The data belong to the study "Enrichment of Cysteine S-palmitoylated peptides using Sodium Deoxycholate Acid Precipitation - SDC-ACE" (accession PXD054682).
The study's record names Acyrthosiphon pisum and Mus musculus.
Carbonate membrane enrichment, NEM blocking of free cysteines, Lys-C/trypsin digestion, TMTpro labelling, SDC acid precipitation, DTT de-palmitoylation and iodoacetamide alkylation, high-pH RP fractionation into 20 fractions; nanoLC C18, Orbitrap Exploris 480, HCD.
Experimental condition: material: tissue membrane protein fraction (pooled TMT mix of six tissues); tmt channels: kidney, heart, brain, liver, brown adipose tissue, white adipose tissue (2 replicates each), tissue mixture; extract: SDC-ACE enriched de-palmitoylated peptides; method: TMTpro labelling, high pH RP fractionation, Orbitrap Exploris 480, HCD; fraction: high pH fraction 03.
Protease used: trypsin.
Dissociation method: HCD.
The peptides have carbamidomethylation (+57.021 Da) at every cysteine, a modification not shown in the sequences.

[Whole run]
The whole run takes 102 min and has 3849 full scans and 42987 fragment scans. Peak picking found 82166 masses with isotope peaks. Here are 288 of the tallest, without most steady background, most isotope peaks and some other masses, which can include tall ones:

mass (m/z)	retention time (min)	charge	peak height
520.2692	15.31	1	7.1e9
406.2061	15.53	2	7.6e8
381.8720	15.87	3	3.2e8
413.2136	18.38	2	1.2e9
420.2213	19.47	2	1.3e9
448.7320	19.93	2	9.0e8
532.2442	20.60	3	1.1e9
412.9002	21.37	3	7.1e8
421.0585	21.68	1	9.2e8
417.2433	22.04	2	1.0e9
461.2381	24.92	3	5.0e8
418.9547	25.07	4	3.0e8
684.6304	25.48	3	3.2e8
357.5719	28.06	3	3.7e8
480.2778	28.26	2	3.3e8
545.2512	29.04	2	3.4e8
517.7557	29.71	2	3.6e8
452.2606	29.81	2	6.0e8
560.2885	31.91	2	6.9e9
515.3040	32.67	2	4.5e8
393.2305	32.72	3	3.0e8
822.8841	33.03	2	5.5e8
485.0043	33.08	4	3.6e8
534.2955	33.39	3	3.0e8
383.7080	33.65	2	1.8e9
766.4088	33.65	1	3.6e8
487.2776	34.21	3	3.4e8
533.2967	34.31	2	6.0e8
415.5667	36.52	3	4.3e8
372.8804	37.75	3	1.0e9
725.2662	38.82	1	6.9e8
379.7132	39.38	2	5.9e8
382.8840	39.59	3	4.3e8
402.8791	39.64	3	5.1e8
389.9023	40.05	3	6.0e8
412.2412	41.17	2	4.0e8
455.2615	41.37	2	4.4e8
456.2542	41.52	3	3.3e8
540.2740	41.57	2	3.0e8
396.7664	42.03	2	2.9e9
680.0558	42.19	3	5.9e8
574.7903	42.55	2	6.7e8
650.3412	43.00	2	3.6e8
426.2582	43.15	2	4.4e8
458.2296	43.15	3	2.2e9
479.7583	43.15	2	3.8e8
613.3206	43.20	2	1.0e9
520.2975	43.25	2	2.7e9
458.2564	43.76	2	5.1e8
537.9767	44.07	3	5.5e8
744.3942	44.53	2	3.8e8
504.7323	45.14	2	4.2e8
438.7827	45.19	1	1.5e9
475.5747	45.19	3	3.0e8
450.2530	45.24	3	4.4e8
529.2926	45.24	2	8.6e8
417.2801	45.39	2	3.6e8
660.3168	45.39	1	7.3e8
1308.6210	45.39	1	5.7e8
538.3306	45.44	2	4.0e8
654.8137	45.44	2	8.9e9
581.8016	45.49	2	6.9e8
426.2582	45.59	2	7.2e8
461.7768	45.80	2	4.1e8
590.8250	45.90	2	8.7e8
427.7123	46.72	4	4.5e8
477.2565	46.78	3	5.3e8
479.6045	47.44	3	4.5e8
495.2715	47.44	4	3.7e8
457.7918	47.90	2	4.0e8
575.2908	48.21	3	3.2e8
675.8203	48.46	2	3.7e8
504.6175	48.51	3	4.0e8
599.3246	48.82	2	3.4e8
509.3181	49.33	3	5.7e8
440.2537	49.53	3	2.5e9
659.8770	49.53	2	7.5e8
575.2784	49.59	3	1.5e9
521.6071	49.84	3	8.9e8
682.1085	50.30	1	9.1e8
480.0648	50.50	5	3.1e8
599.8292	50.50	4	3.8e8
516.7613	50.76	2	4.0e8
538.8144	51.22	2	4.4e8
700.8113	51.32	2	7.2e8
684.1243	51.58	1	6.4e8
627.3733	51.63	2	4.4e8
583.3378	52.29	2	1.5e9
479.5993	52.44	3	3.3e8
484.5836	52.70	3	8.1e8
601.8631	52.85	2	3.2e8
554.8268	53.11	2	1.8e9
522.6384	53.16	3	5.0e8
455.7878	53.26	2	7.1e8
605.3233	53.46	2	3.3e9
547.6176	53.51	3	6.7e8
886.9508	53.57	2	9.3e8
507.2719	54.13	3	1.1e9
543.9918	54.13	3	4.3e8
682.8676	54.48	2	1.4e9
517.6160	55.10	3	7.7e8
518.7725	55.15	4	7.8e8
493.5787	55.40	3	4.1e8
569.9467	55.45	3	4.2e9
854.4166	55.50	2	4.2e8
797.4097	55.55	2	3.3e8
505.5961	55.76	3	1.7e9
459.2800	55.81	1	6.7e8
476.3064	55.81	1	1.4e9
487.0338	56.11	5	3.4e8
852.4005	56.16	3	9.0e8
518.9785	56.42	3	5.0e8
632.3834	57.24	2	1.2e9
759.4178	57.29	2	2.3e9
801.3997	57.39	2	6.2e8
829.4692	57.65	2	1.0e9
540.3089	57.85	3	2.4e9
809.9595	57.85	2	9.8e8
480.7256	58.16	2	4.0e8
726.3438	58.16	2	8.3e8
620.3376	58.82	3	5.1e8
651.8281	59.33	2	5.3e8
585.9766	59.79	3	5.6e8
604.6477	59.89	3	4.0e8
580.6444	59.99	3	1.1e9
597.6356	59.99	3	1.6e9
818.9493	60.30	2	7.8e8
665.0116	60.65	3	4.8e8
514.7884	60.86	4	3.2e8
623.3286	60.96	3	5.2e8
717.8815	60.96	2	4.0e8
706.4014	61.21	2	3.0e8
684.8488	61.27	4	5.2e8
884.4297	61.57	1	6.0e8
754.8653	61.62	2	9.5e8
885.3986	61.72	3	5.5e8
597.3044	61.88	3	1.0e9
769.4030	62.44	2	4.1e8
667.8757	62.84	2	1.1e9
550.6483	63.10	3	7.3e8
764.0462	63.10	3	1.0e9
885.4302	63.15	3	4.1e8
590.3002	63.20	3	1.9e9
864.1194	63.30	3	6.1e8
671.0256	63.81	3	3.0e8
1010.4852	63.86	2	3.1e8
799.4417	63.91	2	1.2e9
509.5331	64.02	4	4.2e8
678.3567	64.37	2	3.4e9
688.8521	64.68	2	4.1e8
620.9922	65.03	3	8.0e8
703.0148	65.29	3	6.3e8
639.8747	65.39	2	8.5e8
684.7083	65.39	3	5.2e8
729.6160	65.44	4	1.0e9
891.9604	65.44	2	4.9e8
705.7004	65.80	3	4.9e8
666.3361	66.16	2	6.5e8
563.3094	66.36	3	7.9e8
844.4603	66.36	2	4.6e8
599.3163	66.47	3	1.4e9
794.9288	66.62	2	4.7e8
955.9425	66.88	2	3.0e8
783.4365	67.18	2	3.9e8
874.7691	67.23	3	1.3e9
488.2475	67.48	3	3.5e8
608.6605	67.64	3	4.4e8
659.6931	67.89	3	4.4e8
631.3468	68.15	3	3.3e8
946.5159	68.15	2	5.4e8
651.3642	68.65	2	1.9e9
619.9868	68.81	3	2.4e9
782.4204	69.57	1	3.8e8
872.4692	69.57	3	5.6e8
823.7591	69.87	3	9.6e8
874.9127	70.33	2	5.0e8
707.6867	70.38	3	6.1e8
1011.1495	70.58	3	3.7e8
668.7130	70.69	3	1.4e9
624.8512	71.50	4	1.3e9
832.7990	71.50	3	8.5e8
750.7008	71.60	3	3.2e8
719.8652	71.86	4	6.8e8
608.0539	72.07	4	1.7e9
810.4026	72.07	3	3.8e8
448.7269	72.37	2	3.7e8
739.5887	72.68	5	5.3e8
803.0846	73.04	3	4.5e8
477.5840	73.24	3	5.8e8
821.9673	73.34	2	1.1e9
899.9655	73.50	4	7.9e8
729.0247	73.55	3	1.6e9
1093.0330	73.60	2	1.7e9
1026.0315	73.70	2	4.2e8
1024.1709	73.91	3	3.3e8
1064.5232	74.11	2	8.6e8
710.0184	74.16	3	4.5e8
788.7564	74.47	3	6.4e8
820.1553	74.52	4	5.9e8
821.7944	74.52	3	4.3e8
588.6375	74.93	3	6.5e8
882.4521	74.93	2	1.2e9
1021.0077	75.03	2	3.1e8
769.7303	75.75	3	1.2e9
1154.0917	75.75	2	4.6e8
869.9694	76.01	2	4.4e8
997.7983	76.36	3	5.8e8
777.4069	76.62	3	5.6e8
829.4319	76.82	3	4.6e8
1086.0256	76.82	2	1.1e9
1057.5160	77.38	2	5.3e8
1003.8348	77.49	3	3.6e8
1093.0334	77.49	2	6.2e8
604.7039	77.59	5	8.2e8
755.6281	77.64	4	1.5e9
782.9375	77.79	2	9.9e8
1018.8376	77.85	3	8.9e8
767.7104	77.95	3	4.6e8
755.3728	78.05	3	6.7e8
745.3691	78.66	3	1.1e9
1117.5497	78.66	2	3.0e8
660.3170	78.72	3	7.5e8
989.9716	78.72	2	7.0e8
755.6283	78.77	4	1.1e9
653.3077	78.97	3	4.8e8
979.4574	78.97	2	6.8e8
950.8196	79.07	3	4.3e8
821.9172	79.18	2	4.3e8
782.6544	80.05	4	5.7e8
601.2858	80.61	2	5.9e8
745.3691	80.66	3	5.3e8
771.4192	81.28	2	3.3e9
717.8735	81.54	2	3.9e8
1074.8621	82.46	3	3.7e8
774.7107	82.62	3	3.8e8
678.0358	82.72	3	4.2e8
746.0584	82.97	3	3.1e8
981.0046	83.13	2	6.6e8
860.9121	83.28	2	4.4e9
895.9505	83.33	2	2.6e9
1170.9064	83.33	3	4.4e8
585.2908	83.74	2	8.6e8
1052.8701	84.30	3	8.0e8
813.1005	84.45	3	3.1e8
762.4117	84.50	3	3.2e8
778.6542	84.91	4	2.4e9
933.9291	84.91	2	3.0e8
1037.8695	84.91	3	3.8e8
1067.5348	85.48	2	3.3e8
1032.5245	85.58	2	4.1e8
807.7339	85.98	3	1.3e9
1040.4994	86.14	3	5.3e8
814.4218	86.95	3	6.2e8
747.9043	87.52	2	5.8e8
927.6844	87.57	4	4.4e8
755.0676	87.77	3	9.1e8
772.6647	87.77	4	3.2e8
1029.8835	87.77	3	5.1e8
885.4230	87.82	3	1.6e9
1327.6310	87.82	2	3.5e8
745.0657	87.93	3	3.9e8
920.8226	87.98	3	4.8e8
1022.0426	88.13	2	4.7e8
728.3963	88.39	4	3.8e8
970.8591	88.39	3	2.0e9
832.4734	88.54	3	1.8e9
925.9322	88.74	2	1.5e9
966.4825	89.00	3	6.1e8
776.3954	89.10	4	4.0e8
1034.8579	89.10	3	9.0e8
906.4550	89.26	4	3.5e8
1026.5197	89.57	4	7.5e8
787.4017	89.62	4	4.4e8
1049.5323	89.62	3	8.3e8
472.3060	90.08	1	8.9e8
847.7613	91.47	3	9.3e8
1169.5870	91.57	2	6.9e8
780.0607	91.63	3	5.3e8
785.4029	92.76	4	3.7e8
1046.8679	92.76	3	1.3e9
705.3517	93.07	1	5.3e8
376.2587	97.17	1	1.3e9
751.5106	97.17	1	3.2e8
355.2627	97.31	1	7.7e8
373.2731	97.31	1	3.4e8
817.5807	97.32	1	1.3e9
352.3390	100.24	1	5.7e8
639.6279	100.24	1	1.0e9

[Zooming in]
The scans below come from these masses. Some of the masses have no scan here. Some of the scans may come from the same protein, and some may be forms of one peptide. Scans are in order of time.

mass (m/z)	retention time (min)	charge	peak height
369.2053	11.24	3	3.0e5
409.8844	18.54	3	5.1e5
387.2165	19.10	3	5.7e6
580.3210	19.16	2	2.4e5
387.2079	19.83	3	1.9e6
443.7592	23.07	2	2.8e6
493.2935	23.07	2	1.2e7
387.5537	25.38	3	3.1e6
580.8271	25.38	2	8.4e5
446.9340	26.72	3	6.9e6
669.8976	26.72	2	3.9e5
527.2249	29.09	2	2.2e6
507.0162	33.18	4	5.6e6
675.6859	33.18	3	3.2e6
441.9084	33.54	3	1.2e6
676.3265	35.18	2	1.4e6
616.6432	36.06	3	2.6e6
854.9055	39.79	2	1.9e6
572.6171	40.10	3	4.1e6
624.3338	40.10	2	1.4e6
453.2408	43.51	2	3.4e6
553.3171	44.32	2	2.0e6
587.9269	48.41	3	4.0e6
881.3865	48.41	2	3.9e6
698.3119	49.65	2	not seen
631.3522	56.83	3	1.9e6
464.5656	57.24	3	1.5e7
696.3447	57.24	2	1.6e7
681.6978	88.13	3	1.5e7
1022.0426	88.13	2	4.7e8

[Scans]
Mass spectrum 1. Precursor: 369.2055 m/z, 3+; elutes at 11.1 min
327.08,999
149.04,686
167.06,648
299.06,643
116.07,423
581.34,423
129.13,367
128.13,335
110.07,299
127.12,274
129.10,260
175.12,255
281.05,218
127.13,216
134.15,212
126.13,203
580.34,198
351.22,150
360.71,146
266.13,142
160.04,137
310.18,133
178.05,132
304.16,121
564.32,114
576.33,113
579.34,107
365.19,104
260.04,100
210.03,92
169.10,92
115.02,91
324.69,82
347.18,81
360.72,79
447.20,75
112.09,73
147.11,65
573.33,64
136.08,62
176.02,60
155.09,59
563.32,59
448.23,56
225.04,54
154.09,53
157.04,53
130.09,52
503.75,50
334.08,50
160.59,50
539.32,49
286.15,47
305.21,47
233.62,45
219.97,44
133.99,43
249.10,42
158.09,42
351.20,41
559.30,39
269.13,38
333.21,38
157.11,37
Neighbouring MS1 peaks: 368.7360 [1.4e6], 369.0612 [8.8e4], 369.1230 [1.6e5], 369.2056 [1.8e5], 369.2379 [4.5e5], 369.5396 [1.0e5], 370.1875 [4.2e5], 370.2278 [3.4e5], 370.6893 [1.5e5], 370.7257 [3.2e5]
Fragment matches:
  110.07 Imm-H
  129.10 y1-H2O
  130.09 y1-NH3
  136.08 Imm-Y
  147.11 y1
  233.62 b4 2+
  249.10 b2-NH3
  266.13 b2
  310.18 y2
  347.18 b3-H2O
  365.19 b3
  448.23 b4-H2O
  539.32 y4
Proposed peptides:
  HQVTTTKYK, high
Protein: Titin (Ttn, A2ASS6)

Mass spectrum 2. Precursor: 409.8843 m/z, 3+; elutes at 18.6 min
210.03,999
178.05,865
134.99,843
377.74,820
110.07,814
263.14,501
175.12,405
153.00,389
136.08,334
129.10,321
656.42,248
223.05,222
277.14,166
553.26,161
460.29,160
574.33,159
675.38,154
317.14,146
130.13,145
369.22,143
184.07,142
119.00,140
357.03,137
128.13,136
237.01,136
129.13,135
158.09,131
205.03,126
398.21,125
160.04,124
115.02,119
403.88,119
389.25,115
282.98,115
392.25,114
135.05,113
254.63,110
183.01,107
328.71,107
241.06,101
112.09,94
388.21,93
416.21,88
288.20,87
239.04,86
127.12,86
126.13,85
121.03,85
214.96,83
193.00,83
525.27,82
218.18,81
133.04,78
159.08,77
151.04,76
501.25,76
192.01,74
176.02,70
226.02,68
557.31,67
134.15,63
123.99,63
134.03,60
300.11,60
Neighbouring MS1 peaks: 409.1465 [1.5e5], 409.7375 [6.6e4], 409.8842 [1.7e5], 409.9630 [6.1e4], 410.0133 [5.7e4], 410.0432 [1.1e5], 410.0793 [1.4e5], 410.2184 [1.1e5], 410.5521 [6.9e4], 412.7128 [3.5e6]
Fragment matches:
  110.07 Imm-H
  112.09 Imm-R-NH3
  133.04 a1
  158.09 y1-NH3
  175.12 y1
  277.14 b4 2+
  288.20 y2
  300.11 b2-NH3
  317.14 b2
  388.21 a3
  389.25 y3
  398.21 y7-NH3 2+
  403.88 p-H2O 3+
  416.21 b3
  460.29 y4
  525.27 a4
  553.26 b4
  557.31 y5-NH3
  574.33 y5
  675.38 y6
Proposed peptides:
  CRVHTNATIR, very high
Protein: Titin (Ttn, A2ASS6)

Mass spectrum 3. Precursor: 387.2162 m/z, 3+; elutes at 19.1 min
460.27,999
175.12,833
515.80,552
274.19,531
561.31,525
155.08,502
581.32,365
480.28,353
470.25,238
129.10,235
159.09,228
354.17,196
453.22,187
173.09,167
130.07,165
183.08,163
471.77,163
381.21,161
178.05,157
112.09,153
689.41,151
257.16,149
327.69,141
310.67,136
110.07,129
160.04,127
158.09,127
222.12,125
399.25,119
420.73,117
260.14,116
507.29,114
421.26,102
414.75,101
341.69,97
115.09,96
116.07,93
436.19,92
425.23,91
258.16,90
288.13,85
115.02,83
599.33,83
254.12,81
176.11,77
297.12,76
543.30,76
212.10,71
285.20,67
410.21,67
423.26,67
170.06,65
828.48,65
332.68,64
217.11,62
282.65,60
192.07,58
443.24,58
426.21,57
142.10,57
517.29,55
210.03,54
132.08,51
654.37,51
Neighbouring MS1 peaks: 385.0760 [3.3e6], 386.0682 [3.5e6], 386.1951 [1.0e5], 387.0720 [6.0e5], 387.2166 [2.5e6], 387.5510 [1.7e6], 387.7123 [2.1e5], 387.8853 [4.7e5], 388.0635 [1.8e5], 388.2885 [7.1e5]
Fragment matches:
  112.09 Imm-R-NH3
  158.09 y1-NH3
  159.09 Imm-W
  173.09 a2
  175.12 y1
  183.08 b2-H2O
  222.12 y3-NH3 2+
  257.16 y2-NH3
  260.14 int. TW-CO
  274.19 y2
  285.20 int. RK
  288.13 int. TW
  297.12 b3-H2O
  341.69 b6-H2O 2+
  381.21 p-H2O 3+
  399.25 int. NRK
  414.75 y6-NH3 2+
  423.26 y6 2+
  443.24 y3-NH3
  453.22 b4-H2O
  460.27 y3
  471.77 y7-NH3 2+
  480.28 y7 2+
  507.29 y8-NH3 2+
  515.80 y8 2+
  543.30 y4-H2O
  561.31 y4
  581.32 b5-H2O
  599.33 b5
  689.41 y5
  828.48 y6-NH3
Proposed peptides:
  EANRKTWVR, very high
Protein: Titin (Ttn, A2ASS6)

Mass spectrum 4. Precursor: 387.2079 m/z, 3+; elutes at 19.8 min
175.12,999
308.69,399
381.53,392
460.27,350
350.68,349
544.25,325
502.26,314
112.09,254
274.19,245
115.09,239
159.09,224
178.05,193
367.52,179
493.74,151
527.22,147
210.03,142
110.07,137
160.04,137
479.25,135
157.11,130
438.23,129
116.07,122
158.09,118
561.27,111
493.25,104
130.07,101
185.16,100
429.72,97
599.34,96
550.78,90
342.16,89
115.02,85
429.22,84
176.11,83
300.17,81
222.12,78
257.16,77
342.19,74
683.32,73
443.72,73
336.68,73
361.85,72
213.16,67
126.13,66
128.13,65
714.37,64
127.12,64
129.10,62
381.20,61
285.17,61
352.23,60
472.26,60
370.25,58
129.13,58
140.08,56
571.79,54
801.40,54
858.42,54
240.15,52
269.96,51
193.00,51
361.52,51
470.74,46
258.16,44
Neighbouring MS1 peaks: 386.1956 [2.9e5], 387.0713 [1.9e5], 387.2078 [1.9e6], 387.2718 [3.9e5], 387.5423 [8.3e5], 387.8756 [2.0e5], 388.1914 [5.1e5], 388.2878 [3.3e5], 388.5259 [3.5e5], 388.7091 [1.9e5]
Fragment matches:
  112.09 Imm-R-NH3
  157.11 y1-H2O
  158.09 y1-NH3
  159.09 Imm-W
  175.12 y1
  222.12 y3-NH3 2+
  257.16 y2-NH3
  274.19 y2
  285.17 b2
  300.17 y4-NH3 2+
  308.69 y4 2+
  342.16 b6-NH3 2+
  342.19 b3
  350.68 b6 2+
  381.20 p-H2O 3+
  381.53 p-NH3 3+
  429.22 b4
  438.23 y7 2+
  443.72 b7 2+
  460.27 y3
  493.25 b8 2+
  493.74 y8-NH3 2+
  502.26 y8 2+
  527.22 b5-NH3
  544.25 b5
  599.34 y4-NH3
  683.32 b6-NH3
  714.37 y5-NH3
  801.40 y6-NH3
  858.42 y7-NH3
Proposed peptides:
  RQGSDRWVR, very high
Protein: Titin (Ttn, A2ASS6)

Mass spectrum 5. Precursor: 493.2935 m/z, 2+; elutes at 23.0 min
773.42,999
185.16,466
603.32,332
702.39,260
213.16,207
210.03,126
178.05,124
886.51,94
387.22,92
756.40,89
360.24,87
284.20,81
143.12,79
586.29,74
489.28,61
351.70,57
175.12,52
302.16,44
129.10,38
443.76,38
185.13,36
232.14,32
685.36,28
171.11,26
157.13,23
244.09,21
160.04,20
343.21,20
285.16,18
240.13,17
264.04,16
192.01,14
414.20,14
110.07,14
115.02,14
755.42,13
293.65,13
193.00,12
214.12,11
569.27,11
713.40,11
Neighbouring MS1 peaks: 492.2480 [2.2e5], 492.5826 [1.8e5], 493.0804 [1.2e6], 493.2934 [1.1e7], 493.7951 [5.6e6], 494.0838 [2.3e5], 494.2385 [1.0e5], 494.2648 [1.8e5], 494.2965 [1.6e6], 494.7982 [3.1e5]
Fragment matches:
  143.12 int. AV-CO
  157.13 int. IA-CO
  171.11 int. AV
  175.12 y1
  185.13 int. IA
  185.16 a2
  213.16 b2
  214.12 int. VN
  232.14 y2
  244.09 int. NE
  284.20 b3
  285.16 int. AVN
  293.65 y5-NH3 2+
  302.16 y5 2+
  343.21 y3-NH3
  351.70 y6 2+
  360.24 y3
  387.22 y7 2+
  414.20 int. AVNE
  443.76 y8 2+
  489.28 y4
  586.29 y5-NH3
  603.32 y5
  685.36 y6-NH3
  702.39 y6
  755.42 y7-H2O
  756.40 y7-NH3
  773.42 y7
  886.51 y8
Proposed peptides:
  VIAVNEKGR, very high
Protein: Titin (Ttn, A2ASS6)

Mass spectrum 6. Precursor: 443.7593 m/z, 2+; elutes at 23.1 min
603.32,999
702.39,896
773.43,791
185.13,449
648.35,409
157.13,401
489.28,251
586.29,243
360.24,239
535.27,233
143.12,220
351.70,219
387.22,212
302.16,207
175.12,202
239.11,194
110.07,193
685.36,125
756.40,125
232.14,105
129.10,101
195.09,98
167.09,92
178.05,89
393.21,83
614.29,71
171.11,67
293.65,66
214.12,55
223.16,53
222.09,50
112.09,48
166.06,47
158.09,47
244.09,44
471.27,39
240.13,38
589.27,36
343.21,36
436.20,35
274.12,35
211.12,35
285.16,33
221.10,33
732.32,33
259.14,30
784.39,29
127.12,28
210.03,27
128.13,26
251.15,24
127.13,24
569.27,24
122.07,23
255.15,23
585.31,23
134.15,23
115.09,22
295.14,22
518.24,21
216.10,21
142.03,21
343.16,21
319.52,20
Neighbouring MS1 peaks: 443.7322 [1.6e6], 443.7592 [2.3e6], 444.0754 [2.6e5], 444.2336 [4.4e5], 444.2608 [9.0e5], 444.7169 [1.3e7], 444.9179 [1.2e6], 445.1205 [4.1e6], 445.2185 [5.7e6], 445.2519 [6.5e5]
Against scan 5, the neutral mass is about 99.07 Da lighter. The two peak together, so the shorter may have broken off the longer in the ion source. Recurring here: that scan's y3, y4, y5, y5 2+, y6, y6 2+, y7 and y7 2+. Shifted by that mass: scan 5's b3 to 185.13 (b2 here).
Fragment matches:
  112.09 Imm-R-NH3
  143.12 int. AV-CO
  157.13 a2
  158.09 y1-NH3
  171.11 int. AV
  175.12 y1
  185.13 b2
  214.12 int. VN
  216.10 int. NE-CO
  232.14 y2
  244.09 int. NE
  285.16 int. AVN
  293.65 y5-NH3 2+
  302.16 y5 2+
  343.16 int. VNE
  343.21 y3-NH3
  351.70 y6 2+
  360.24 y3
  387.22 y7 2+
  471.27 y4-H2O
  489.28 y4
  585.31 y5-H2O
  586.29 y5-NH3
  603.32 y5
  685.36 y6-NH3
  702.39 y6
  756.40 y7-NH3
  773.43 y7
Proposed peptides:
  IAVNEKGR, very high
Protein: Titin (Ttn, A2ASS6)

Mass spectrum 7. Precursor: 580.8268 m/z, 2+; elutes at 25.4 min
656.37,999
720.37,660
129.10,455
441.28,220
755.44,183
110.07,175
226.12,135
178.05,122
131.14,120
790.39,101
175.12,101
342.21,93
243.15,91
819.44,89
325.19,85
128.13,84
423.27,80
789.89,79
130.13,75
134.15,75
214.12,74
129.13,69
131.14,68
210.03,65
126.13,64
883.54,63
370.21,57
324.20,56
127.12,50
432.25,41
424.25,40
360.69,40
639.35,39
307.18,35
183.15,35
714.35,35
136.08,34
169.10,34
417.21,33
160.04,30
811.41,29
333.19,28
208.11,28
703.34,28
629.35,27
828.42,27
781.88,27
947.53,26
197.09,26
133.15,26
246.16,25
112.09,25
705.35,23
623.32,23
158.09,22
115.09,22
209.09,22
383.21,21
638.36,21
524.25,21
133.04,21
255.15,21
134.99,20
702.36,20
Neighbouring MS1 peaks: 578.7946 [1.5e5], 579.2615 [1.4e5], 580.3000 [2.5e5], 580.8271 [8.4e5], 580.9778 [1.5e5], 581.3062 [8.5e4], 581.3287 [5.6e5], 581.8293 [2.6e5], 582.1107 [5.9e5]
Fragment matches:
  112.09 Imm-R-NH3
  158.09 y1-NH3
  175.12 y1
  197.09 b2-NH3
  214.12 b2
  324.20 b3-H2O
  325.19 b3-NH3
  342.21 b3
  360.69 y6 2+
  423.27 b4-H2O
  424.25 b4-NH3
  441.28 b4
  524.25 y4
  623.32 y5
  656.37 y6-CH4SO
  702.36 y6-H2O
  703.34 y6-NH3
  720.37 y6
  755.44 y7-CH4SO
  819.44 y7
  883.54 y8-CH4SO
  947.53 y8
Proposed peptides:
  VNKVPVTM[Oxidation]TR, very high
Protein: Titin (Ttn, A2ASS6)

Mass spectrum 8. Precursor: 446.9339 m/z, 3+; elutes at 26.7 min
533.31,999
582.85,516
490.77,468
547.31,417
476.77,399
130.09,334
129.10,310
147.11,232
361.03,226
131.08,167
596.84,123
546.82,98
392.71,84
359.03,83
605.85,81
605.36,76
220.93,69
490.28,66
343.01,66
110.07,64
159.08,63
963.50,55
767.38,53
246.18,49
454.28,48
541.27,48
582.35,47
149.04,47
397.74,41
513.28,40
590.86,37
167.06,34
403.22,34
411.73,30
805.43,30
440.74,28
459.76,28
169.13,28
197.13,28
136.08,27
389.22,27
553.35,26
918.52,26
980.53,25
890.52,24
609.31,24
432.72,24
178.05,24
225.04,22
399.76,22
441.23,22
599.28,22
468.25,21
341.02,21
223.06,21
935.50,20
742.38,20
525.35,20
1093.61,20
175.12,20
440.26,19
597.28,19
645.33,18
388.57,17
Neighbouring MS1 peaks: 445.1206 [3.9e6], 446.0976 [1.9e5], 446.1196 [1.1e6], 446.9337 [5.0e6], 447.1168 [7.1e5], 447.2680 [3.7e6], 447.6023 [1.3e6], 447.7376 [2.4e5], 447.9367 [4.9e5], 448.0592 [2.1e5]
Fragment matches:
  129.10 y1-H2O
  130.09 y1-NH3
  131.08 a2
  147.11 y1
  159.08 b2
  246.18 y2
  392.71 b7 2+
  399.76 y7 2+
  432.72 b8-NH3 2+
  440.26 int. SRPV
  441.23 b8 2+
  490.77 b9 2+
  513.28 a5
  541.27 b5
  547.31 b10 2+
  582.35 y10-NH3 2+
  590.86 y10 2+
  596.84 b11 2+
  767.38 b7-NH3
  963.50 b9-NH3
  980.53 b9
  1093.61 b10
Proposed peptides:
  SAPRESRPVIVK, very high
Protein: Titin (Ttn, A2ASS6)

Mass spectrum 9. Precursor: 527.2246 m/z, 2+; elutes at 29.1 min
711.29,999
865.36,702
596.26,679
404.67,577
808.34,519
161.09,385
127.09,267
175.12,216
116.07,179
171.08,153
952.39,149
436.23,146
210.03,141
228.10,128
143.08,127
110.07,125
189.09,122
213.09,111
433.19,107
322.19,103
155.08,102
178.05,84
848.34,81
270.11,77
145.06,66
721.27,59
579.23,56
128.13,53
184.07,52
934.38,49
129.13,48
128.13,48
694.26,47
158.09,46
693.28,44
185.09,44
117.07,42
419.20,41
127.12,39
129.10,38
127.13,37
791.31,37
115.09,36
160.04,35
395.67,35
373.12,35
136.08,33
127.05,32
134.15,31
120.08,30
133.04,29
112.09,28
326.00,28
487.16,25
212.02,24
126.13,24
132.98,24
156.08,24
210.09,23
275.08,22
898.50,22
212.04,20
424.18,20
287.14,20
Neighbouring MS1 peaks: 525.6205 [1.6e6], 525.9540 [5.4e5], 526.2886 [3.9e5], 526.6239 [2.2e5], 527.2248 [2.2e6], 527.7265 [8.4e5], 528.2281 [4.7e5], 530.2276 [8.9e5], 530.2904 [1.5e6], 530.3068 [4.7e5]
Fragment matches:
  112.09 Imm-R-NH3
  117.07 int. SG-CO
  120.08 Imm-F
  127.05 int. SG-H2O
  127.09 int. GP-CO
  133.04 Imm-C(cam)
  145.06 int. SG
  155.08 int. GP
  158.09 y1-NH3
  161.09 a2
  171.08 b2-H2O
  175.12 y1
  185.09 int. PD-CO
  189.09 b2
  213.09 int. PD
  228.10 b3-H2O
  270.11 int. GPD
  275.08 int. CN
  322.19 y2
  373.12 int. PDC
  395.67 y6-H2O 2+
  404.67 y6 2+
  419.20 y3-NH3
  424.18 y7-H2O 2+
  433.19 y7 2+
  436.23 y3
  487.16 int. PDCN
  579.23 y4-NH3
  596.26 y4
  693.28 y5-H2O
  694.26 y5-NH3
  711.29 y5
  791.31 y6-NH3
  808.34 y6
  848.34 y7-NH3
  865.36 y7
  934.38 y8-H2O
  952.39 y8
Proposed peptides:
  TSGPDCNFR, very high
Protein: Titin (Ttn, A2ASS6)

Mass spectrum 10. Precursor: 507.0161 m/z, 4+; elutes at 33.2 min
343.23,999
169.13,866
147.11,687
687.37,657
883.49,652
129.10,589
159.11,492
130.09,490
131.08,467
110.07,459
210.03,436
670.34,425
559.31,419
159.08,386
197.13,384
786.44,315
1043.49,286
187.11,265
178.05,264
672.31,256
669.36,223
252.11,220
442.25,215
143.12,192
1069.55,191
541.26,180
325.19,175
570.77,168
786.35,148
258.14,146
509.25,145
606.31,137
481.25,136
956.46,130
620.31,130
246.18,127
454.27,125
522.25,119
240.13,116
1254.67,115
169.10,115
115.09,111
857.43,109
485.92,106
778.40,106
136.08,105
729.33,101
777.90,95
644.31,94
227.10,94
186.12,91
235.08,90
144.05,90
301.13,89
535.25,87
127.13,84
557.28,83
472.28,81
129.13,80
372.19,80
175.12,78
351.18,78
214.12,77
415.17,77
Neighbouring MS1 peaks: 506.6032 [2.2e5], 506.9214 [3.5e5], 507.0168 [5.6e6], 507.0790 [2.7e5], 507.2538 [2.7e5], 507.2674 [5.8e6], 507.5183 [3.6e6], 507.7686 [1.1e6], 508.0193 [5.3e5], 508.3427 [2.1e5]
Fragment matches:
  110.07 Imm-H
  129.10 y1-H2O
  130.09 y1-NH3
  131.08 int. SA-CO
  136.08 Imm-Y
  147.11 y1
  159.08 int. SA
  159.11 a2
  169.10 b2-H2O
  169.13 int. PV-CO
  186.12 int. GK
  187.11 b2
  197.13 int. PV
  214.12 int. VN
  227.10 int. EP
  240.13 b3-H2O
  246.18 y2
  252.11 int. NH
  258.14 b3
  301.13 int. HY
  325.19 int. PVQ
  343.23 y3
  351.18 int. VNH
  372.19 int. SAVN
  415.17 int. NHY
  442.25 y8 2+
  454.27 y4-H2O
  472.28 y4
  541.26 int. PVQSE
  559.31 y5
  620.31 b12 2+
  669.36 y6-H2O
  670.34 y6-NH3
  687.37 y6
  777.90 y14 2+
  778.40 y14 2+ M+1
  786.44 y7
  883.49 y8
  1069.55 y10
  1254.67 y12
Proposed peptides:
  VSAVNHYGKGEPVQSEPVK, very high
Protein: Titin (Ttn, A2ASS6)

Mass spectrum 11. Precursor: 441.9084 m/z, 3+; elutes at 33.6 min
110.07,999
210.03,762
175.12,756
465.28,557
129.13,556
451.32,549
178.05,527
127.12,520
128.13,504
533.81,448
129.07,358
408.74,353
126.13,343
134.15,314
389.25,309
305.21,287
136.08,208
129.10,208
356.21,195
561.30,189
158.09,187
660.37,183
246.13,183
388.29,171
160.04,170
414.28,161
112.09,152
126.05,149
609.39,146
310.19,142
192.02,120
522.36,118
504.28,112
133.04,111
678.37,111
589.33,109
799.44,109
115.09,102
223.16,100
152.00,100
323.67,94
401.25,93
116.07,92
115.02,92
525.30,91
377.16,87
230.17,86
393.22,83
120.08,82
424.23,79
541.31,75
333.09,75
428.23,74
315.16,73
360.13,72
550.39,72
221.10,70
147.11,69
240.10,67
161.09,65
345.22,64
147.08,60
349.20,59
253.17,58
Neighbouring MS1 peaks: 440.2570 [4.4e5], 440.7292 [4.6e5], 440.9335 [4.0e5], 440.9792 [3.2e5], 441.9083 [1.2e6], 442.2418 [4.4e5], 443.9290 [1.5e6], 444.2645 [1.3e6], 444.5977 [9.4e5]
Fragment matches:
  110.07 Imm-H
  112.09 Imm-R-NH3
  158.09 y1-NH3
  175.12 y1
  240.10 b2-H2O
  323.67 b5-H2O 2+
  356.21 y9 3+
  377.16 b3-H2O
  389.25 y3
  408.74 y7 2+
  428.23 int. RVGD
  465.28 y8 2+
  504.28 y4
  525.30 y9-NH3 2+
  533.81 y9 2+
  561.30 y5
  589.33 y10-NH3 2+
  660.37 y6
  799.44 y7-NH3
Proposed peptides:
  EQHIRVGDTLR, very high
Protein: Titin (Ttn, A2ASS6)

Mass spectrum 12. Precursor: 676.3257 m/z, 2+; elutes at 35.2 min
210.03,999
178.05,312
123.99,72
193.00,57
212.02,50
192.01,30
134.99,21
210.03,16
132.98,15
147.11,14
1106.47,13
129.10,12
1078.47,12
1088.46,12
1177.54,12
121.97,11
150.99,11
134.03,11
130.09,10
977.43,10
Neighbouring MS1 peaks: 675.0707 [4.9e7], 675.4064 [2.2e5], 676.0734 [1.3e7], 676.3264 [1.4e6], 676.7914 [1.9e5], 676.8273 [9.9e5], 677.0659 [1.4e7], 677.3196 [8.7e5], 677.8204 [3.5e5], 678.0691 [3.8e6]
Fragment matches:
  129.10 y1-H2O
  130.09 y1-NH3
  147.11 y1
  1078.47 a10
  1088.46 b10-H2O
  1106.47 b10
Proposed peptides:
  GSDRWATCATVK, low
Protein: Titin (Ttn, A2ASS6), if the peptide is right

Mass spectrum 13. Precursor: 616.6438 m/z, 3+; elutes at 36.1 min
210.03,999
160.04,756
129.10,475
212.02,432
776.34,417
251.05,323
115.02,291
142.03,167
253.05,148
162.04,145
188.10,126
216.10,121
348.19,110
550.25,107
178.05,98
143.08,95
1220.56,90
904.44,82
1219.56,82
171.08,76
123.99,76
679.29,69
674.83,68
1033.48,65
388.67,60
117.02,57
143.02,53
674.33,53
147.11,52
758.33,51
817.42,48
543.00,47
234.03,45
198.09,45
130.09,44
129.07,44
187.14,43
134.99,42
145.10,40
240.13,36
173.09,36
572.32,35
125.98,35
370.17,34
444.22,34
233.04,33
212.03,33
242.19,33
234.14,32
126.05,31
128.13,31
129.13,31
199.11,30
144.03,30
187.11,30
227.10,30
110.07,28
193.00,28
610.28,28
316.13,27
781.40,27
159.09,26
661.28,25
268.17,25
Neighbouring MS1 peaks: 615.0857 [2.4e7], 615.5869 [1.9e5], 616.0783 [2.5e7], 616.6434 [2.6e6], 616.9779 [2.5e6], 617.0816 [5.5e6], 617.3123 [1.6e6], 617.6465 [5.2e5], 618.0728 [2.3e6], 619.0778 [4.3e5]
Fragment matches:
  129.10 y1-H2O
  130.09 y1-NH3
  147.11 y1
  159.09 Imm-W
  188.10 a2
  198.09 b2-H2O
  216.10 b2
  234.14 y2
  348.19 y4
  370.17 b4-H2O
  388.67 y8 2+
  444.22 int. KWE
  550.25 y6
  572.32 int. KWEK
  610.28 y11 2+
  661.28 y7-H2O
  674.33 y12 2+
  674.83 y12 2+ M+1
  679.29 y7
  758.33 y8-H2O
  776.34 y8
  781.40 y14 2+
  904.44 y9
  1033.48 y10
  1219.56 y11
  1220.56 y11 M+1
Proposed peptides:
  NTATIKWEKPESDGGSK, very high
Protein: Titin (Ttn, A2ASS6)

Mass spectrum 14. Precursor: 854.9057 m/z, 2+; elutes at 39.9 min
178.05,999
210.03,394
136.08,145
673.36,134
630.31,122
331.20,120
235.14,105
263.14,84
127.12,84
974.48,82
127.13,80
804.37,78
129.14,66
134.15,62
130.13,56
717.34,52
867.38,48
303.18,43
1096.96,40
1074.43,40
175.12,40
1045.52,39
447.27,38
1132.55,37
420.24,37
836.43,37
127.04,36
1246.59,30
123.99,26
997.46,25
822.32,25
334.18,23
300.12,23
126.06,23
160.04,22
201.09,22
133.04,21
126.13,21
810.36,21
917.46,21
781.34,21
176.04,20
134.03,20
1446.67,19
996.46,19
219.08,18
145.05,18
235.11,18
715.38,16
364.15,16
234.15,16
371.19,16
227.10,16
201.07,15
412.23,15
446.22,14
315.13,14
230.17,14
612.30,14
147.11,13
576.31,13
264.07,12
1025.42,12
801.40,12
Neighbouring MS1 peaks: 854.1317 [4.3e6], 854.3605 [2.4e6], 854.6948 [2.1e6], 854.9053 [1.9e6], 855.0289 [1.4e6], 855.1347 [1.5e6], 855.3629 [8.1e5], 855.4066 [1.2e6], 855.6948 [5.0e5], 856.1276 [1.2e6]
Fragment matches:
  136.08 Imm-Y
  147.11 y1
  234.15 y2
  235.14 a2
  263.14 b2
  300.12 int. PSD
  315.13 int. AEN
  331.20 y3
  334.18 b3
  364.15 int. YAE
  446.22 y4
  612.30 y6-H2O
  630.31 y6
  717.34 y7
  804.37 y8
  917.46 y9
  974.48 y10
  1045.52 y11
  1132.55 y12
  1246.59 y13
  1446.67 y15
Proposed peptides:
  VYAENSAGLSSPSDPSK, very high
Protein: Titin (Ttn, A2ASS6)

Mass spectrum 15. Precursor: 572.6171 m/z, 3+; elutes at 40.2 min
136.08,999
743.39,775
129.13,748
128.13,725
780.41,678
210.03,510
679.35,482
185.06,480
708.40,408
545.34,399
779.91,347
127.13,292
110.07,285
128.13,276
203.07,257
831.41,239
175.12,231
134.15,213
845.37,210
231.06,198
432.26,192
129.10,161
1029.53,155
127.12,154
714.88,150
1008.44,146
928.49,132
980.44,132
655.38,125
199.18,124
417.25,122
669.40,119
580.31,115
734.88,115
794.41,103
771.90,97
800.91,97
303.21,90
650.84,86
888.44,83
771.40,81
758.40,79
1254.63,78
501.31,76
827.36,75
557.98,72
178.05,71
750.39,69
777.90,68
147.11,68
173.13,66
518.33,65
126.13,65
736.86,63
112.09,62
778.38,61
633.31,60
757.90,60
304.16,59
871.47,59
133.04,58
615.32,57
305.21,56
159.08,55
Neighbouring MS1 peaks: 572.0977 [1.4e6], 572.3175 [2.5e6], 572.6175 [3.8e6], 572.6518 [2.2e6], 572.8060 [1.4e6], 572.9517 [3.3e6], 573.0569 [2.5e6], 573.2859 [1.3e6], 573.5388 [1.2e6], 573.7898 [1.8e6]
Fragment matches:
  112.09 Imm-R-NH3
  129.10 y1-H2O
  136.08 Imm-Y
  147.11 y1
  203.07 a2
  231.06 b2
  303.21 y2
  432.26 y3
  545.34 y4
  708.40 y5
  714.88 y12 2+
  734.88 y13-NH3 2+
  743.39 y13 2+
  800.91 y14 2+
  827.36 b9-H2O
  845.37 b9
  871.47 y6
  928.49 y7
  980.44 a10
  1008.44 b10
Proposed peptides:
  DDGGSRVTGYYIERK, very high
Protein: Titin (Ttn, A2ASS6)

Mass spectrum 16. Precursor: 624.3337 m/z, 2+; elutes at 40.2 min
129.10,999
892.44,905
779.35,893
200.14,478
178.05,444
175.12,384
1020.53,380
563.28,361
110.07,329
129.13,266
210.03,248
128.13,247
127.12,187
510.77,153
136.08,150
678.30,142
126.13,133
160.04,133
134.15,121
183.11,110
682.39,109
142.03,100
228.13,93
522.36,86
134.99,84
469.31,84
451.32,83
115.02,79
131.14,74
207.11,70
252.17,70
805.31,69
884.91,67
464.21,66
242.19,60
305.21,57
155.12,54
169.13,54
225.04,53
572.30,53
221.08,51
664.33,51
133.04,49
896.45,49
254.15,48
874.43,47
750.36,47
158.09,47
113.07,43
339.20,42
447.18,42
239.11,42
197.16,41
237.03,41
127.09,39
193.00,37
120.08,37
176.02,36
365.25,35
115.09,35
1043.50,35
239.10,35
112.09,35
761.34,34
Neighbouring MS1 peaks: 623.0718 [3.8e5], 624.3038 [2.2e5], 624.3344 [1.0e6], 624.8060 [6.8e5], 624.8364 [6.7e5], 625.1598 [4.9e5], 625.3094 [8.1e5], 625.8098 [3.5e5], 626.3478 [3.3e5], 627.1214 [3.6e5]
Fragment matches:
  112.09 Imm-R-NH3
  158.09 y1-NH3
  175.12 y1
  200.14 a2
  228.13 b2
  242.19 int. LK
  339.20 b3-NH3
  447.18 y4-NH3
  464.21 y4
  469.31 b4
  510.77 y9 2+
  563.28 y5
  678.30 y6
  761.34 y7-H2O
  779.35 y7
  874.43 y8-H2O
  892.44 y8
  1020.53 y9
Proposed peptides:
  NLKITDVSSDR, very high
Protein: Titin (Ttn, A2ASS6)

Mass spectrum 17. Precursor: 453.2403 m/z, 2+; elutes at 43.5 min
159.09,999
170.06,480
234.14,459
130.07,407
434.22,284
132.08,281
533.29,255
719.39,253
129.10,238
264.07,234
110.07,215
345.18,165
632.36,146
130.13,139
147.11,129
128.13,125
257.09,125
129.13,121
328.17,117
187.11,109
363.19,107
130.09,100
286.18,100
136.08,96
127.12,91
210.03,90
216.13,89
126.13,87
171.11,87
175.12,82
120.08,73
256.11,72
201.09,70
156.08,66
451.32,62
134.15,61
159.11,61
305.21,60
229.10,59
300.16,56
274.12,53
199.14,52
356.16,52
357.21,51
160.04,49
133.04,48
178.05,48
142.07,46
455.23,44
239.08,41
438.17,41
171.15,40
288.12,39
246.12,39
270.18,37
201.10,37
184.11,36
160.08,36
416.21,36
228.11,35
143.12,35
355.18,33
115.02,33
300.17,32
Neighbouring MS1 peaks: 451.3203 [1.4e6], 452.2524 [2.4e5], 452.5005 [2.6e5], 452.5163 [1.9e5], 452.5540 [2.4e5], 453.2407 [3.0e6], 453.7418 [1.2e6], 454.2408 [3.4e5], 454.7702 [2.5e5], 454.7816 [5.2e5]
Fragment matches:
  129.10 y1-H2O
  130.09 y1-NH3
  143.12 int. VA-CO
  147.11 y1
  159.09 Imm-W
  159.11 int. SV-CO
  171.11 int. VA
  171.15 int. VV-CO
  187.11 int. SV
  199.14 int. VV
  201.09 int. AE
  216.13 y2-H2O
  234.14 y2
  246.12 a2
  256.11 b2-H2O
  270.18 int. VVA
  274.12 b2
  286.18 int. SVV
  288.12 int. AES
  300.16 int. VAE
  345.18 y3-H2O
  355.18 b3-H2O
  357.21 int. SVVA
  363.19 y3
  416.21 y4-H2O
  434.22 y4
  533.29 y5
  632.36 y6
  719.39 y7
Proposed peptides:
  WSVVAESK, very high
Protein: Titin (Ttn, A2ASS6)

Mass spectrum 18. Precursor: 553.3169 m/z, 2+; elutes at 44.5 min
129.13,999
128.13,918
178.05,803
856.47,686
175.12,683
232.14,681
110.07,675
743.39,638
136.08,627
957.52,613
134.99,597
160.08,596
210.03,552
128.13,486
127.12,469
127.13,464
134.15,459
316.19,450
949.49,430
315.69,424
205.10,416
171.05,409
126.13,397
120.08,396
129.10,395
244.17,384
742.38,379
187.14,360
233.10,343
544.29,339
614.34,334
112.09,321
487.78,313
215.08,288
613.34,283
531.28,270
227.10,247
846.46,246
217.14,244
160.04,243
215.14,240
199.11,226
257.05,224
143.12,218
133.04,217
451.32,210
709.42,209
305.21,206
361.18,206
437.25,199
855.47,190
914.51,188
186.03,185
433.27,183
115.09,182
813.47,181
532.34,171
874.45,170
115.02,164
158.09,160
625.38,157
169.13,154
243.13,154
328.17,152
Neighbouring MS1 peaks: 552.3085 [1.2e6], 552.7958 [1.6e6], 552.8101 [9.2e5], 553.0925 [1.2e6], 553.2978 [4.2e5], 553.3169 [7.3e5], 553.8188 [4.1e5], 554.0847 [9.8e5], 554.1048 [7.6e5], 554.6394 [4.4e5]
Fragment matches:
  129.10 y1-H2O
  143.12 a2
  244.17 y2
  709.42 y7
Proposed peptides:
  AVPEAPTPVPK, low
Protein: Titin (Ttn, A2ASS6), if the peptide is right

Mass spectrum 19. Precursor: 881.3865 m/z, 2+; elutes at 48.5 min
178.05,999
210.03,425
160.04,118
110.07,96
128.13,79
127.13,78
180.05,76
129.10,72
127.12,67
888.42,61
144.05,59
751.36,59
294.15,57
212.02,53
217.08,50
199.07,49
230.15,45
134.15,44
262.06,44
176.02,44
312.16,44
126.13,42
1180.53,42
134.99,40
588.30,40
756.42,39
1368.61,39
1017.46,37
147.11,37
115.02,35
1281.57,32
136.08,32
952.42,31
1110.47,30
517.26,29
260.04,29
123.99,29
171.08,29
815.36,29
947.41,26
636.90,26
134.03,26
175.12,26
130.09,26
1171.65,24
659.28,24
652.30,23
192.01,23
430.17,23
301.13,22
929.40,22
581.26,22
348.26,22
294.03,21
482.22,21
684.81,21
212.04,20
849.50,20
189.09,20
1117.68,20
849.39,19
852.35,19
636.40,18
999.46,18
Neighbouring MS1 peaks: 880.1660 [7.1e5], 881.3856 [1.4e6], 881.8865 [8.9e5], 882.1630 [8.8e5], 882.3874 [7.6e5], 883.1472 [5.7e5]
Fragment matches:
  110.07 Imm-H
  129.10 y1-H2O
  130.09 y1-NH3
  136.08 Imm-Y
  147.11 y1
  189.09 a2
  199.07 b2-H2O
  217.08 b2
  230.15 y2-CH4SO
  294.15 y2
  312.16 b3-H2O
  517.26 y5-CH4SO
  581.26 y5
  588.30 y6-CH4SO
  652.30 y6
  751.36 y7-CH4SO
  815.36 y7
  849.39 p-CH4SO 2+
  888.42 y8-CH4SO
  929.40 b8-H2O
  947.41 b8
  952.42 y8
  1017.46 y9-CH4SO
  1110.47 b9
  1180.53 y10-CH4SO
  1281.57 y11-CH4SO
  1368.61 y12-CH4SO
Proposed peptides:
  ESLSTYEHYASAEM[Oxidation]K, very high
Protein: Titin (Ttn, A2ASS6)

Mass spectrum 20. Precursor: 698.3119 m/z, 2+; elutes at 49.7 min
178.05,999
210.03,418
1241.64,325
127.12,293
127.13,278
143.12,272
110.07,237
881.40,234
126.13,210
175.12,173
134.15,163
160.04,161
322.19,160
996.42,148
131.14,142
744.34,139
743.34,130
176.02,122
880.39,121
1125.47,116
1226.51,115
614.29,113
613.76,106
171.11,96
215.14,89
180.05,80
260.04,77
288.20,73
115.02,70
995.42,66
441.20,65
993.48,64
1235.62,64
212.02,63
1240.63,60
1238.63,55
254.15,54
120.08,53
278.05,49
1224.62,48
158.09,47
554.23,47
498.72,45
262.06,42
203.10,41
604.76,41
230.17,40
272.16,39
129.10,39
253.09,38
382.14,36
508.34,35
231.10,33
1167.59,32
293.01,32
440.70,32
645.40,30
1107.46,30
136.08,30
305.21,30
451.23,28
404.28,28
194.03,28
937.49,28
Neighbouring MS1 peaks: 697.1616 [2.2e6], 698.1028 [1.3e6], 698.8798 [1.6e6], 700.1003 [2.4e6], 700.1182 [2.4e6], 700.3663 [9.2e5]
Fragment matches:
  110.07 Imm-H
  120.08 Imm-F
  136.08 Imm-Y
  143.12 a2
  158.09 y1-NH3
  171.11 b2
  175.12 y1
  254.15 b3-H2O
  272.16 b3
  322.19 y2
  382.14 int. EDH
  440.70 y6 2+
  451.23 y3
  614.29 y4
  743.34 y5
  880.39 y6
  995.42 y7
Proposed peptides:
  GLTEDHEYEFR, very high
Protein: Titin (Ttn, A2ASS6)

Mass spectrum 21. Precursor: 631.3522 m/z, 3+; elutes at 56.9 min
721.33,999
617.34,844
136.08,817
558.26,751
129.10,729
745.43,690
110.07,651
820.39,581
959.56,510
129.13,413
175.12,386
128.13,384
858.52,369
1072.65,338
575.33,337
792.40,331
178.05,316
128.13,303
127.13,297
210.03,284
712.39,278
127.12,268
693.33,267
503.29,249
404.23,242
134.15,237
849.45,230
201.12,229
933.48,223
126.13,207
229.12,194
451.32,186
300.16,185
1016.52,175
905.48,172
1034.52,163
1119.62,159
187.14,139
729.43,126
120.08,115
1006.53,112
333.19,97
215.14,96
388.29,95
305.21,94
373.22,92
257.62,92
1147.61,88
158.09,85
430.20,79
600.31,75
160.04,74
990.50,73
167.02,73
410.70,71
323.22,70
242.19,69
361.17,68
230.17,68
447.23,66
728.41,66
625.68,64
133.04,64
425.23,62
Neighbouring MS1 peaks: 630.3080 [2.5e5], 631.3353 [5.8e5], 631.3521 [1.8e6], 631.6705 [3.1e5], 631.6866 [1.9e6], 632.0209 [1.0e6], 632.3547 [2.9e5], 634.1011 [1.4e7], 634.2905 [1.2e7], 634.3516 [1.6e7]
Fragment matches:
  136.08 Imm-Y
  158.09 y1-NH3
  175.12 y1
  187.14 int. LT-CO
  215.14 int. LT
  242.19 int. LK
  333.19 y3
  361.17 b6 2+
  373.22 y7 2+
  404.23 y4
  410.70 b7 2+
  430.20 b4
  503.29 y5
  558.26 b5
  600.31 y6-NH3
  617.34 y6
  625.68 p-NH3 3+
  693.33 a6
  721.33 b6
  728.41 y7-NH3
  745.43 y7
  792.40 a7
  820.39 b7
  858.52 y8
  905.48 a8
  933.48 b8
  959.56 y9
  1006.53 a9
  1016.52 b9-H2O
  1034.52 b9
  1072.65 y10
  1119.62 a10
  1147.61 b10
Proposed peptides:
  RDTGQYVLTLKNVAGTR, very high
Protein: Titin (Ttn, A2ASS6)

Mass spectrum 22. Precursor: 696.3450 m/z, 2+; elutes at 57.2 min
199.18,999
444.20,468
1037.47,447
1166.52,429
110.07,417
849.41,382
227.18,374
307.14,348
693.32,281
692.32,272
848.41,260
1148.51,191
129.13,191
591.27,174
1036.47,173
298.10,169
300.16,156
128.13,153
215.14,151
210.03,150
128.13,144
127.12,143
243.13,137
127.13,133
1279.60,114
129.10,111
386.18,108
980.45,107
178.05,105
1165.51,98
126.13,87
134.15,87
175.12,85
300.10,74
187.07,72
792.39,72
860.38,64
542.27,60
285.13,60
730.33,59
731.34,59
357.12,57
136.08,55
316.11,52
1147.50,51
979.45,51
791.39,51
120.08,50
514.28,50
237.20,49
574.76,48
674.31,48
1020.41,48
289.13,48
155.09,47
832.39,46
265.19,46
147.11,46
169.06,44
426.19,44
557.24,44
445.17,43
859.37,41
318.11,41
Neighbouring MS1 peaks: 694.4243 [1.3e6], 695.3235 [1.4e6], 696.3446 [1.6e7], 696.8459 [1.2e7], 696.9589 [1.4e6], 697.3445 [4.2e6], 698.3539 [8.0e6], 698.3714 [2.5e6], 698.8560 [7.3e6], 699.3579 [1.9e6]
Fragment matches:
  110.07 Imm-H
  120.08 Imm-F
  129.10 y1-H2O
  147.11 y1
  169.06 int. EG-H2O
  187.07 int. EG
  199.18 a2
  215.14 int. LE-CO
  227.18 b2
  243.13 int. LE
  285.13 int. FH
  289.13 y2-H2O
  298.10 int. HC
  300.10 int. EGM-H2O
  300.16 int. LEG
  307.14 y2
  318.11 int. EGM
  386.18 int. TFH
  426.19 y3-H2O
  444.20 y3
  445.17 int. FHC
  591.27 y4
  674.31 y5-H2O
  692.32 y5
  791.39 y6
  848.41 y7
  979.45 y8
  1036.47 y9
  1147.50 y10-H2O
  1165.51 y10
Proposed peptides:
  ILEGMGVTFHCK, very high
Protein: Titin (Ttn, A2ASS6)

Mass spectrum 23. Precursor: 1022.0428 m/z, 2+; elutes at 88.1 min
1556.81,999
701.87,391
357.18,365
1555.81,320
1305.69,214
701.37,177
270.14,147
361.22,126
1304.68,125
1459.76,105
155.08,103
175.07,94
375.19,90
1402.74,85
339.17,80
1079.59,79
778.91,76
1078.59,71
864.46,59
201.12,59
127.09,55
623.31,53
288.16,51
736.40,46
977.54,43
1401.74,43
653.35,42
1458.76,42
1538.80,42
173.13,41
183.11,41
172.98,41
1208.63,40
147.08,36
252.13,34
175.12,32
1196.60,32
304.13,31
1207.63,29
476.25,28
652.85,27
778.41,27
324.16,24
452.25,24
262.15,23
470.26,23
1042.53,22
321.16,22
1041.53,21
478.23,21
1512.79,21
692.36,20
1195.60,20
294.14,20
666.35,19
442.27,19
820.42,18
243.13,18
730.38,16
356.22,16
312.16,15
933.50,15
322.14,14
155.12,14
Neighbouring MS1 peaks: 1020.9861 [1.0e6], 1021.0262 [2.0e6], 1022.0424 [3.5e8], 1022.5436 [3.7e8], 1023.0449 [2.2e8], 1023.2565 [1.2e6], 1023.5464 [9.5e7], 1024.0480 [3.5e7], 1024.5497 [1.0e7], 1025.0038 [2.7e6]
Fragment matches:
  127.09 int. PG-CO
  147.08 a2
  155.08 int. PG
  173.13 int. SI-CO
  175.07 b2
  175.12 y1
  183.11 int. SI-H2O
  201.12 int. SI
  252.13 int. PGP
  262.15 y2
  270.14 b3-H2O
  288.16 b3
  324.16 int. PPE
  357.18 b4-H2O
  361.22 y3
  375.19 b4
  470.26 b5-H2O
  476.25 y4
  478.23 int. PGPPE
  623.31 y5
  652.85 y11 2+
  653.35 y11 2+ M+1
  666.35 int. PPETLQ
  692.36 y12-H2O 2+
  701.37 y12 2+
  736.40 y6
  778.41 y14 2+
  864.46 y7
  977.54 y8
  1078.59 y9
  1079.59 y9 M+1
  1207.63 y10
  1208.63 y10 M+1
  1304.68 y11
  1401.74 y12
  1458.76 y13
  1555.81 y14
Proposed peptides:
  SSISIPGPPETLQIFDVSR, very high
Protein: Titin (Ttn, A2ASS6)

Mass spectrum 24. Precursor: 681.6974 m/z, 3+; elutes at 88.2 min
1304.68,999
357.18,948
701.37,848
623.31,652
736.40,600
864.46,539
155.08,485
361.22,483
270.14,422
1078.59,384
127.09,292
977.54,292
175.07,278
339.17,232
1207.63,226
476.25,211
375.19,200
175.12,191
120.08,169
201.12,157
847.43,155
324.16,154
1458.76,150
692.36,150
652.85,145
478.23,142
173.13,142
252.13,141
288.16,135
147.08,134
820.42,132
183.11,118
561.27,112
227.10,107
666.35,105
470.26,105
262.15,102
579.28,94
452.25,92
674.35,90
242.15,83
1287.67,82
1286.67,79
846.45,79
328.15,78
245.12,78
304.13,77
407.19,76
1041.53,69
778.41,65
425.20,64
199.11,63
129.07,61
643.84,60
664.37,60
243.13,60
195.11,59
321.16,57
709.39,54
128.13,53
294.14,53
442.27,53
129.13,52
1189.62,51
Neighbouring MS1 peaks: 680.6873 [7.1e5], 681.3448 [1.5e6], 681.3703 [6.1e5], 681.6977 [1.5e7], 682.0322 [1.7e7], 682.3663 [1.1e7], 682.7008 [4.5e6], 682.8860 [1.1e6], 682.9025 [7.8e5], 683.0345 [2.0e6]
The same neutral mass as scan 23, at another charge and at about the same time. Shared peaks include scan 23's y8, y9, y10, y11, y11 2+, y12 2+, y13 and y14 2+.
Fragment matches:
  120.08 Imm-F
  127.09 int. PG-CO
  147.08 a2
  155.08 int. PG
  173.13 int. SI-CO
  175.07 b2
  175.12 y1
  183.11 int. SI-H2O
  195.11 int. PP
  199.11 int. PE-CO
  201.12 int. SI
  227.10 int. PE
  242.15 int. LQ
  245.12 y2-NH3
  252.13 int. PGP
  262.15 y2
  270.14 b3-H2O
  288.16 b3
  324.16 int. PPE
  328.15 int. PET
  357.18 b4-H2O
  361.22 y3
  375.19 b4
  425.20 int. PPET
  470.26 b5-H2O
  476.25 y4
  478.23 int. PGPPE
  579.28 int. PGPPET
  623.31 y5
  643.84 y11-H2O 2+
  652.85 y11 2+
  666.35 int. PPETLQ
  692.36 y12-H2O 2+
  701.37 y12 2+
  736.40 y6
  778.41 y14 2+
  846.45 y7-H2O
  847.43 y7-NH3
  864.46 y7
  977.54 y8
  1078.59 y9
  1189.62 y10-H2O
  1207.63 y10
  1286.67 y11-H2O
  1287.67 y11-NH3
  1304.68 y11
  1458.76 y13
Proposed peptides:
  SSISIPGPPETLQIFDVSR, very high
Protein: Titin (Ttn, A2ASS6)

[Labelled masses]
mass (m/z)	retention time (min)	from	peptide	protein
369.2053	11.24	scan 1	HQVTTTKYK	Ttn
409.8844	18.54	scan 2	CRVHTNATIR	Ttn
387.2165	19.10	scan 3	EANRKTWVR	Ttn
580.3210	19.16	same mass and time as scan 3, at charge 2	EANRKTWVR	Ttn
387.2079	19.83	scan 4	RQGSDRWVR	Ttn
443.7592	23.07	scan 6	IAVNEKGR	Ttn
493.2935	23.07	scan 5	VIAVNEKGR	Ttn
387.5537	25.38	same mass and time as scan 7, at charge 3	VNKVPVTM[Oxidation]TR	Ttn
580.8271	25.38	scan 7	VNKVPVTM[Oxidation]TR	Ttn
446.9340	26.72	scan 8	SAPRESRPVIVK	Ttn
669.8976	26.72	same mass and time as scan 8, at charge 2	SAPRESRPVIVK	Ttn
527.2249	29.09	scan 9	TSGPDCNFR	Ttn
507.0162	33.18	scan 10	VSAVNHYGKGEPVQSEPVK	Ttn
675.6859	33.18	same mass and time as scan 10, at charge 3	VSAVNHYGKGEPVQSEPVK	Ttn
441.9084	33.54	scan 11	EQHIRVGDTLR	Ttn
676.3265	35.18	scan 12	GSDRWATCATVK (uncertain)	Ttn, if the peptide is right
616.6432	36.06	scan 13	NTATIKWEKPESDGGSK	Ttn
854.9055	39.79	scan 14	VYAENSAGLSSPSDPSK	Ttn
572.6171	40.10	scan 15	DDGGSRVTGYYIERK	Ttn
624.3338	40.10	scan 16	NLKITDVSSDR	Ttn
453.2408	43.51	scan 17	WSVVAESK	Ttn
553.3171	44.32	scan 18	AVPEAPTPVPK (only a guess)	Ttn, if the peptide is right
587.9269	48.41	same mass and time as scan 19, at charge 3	ESLSTYEHYASAEM[Oxidation]K	Ttn
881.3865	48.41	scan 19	ESLSTYEHYASAEM[Oxidation]K	Ttn
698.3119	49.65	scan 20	GLTEDHEYEFR	Ttn
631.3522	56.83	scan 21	RDTGQYVLTLKNVAGTR	Ttn
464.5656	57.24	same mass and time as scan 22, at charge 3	ILEGMGVTFHCK	Ttn
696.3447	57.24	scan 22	ILEGMGVTFHCK	Ttn
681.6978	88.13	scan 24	SSISIPGPPETLQIFDVSR	Ttn
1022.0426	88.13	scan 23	SSISIPGPPETLQIFDVSR	Ttn

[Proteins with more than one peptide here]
- Scans 1, 2, 3, 4, 5, 6, 7, 8, 9, 10, 11, 13, 14, 15, 16, 17, 19, 20, 21, 22, 23 and 24: 21 peptides of Titin (Ttn, A2ASS6). These scans cover residues 1304-1315, 16025-16033, 18047-18055, 19016-19026, 20091-20101, 22335-22353, 22835-22846, 24992-25000, 25671-25681, 26048-26055, 27099-27115, 27644-27660, 29620-29636, 29683-29691, 31178-31187, 31716-31734, 31770-31779, 32144-32158, 34312-34326 and 34396-34404 of its 35213 residues. Scans 12 and 18 may belong here too.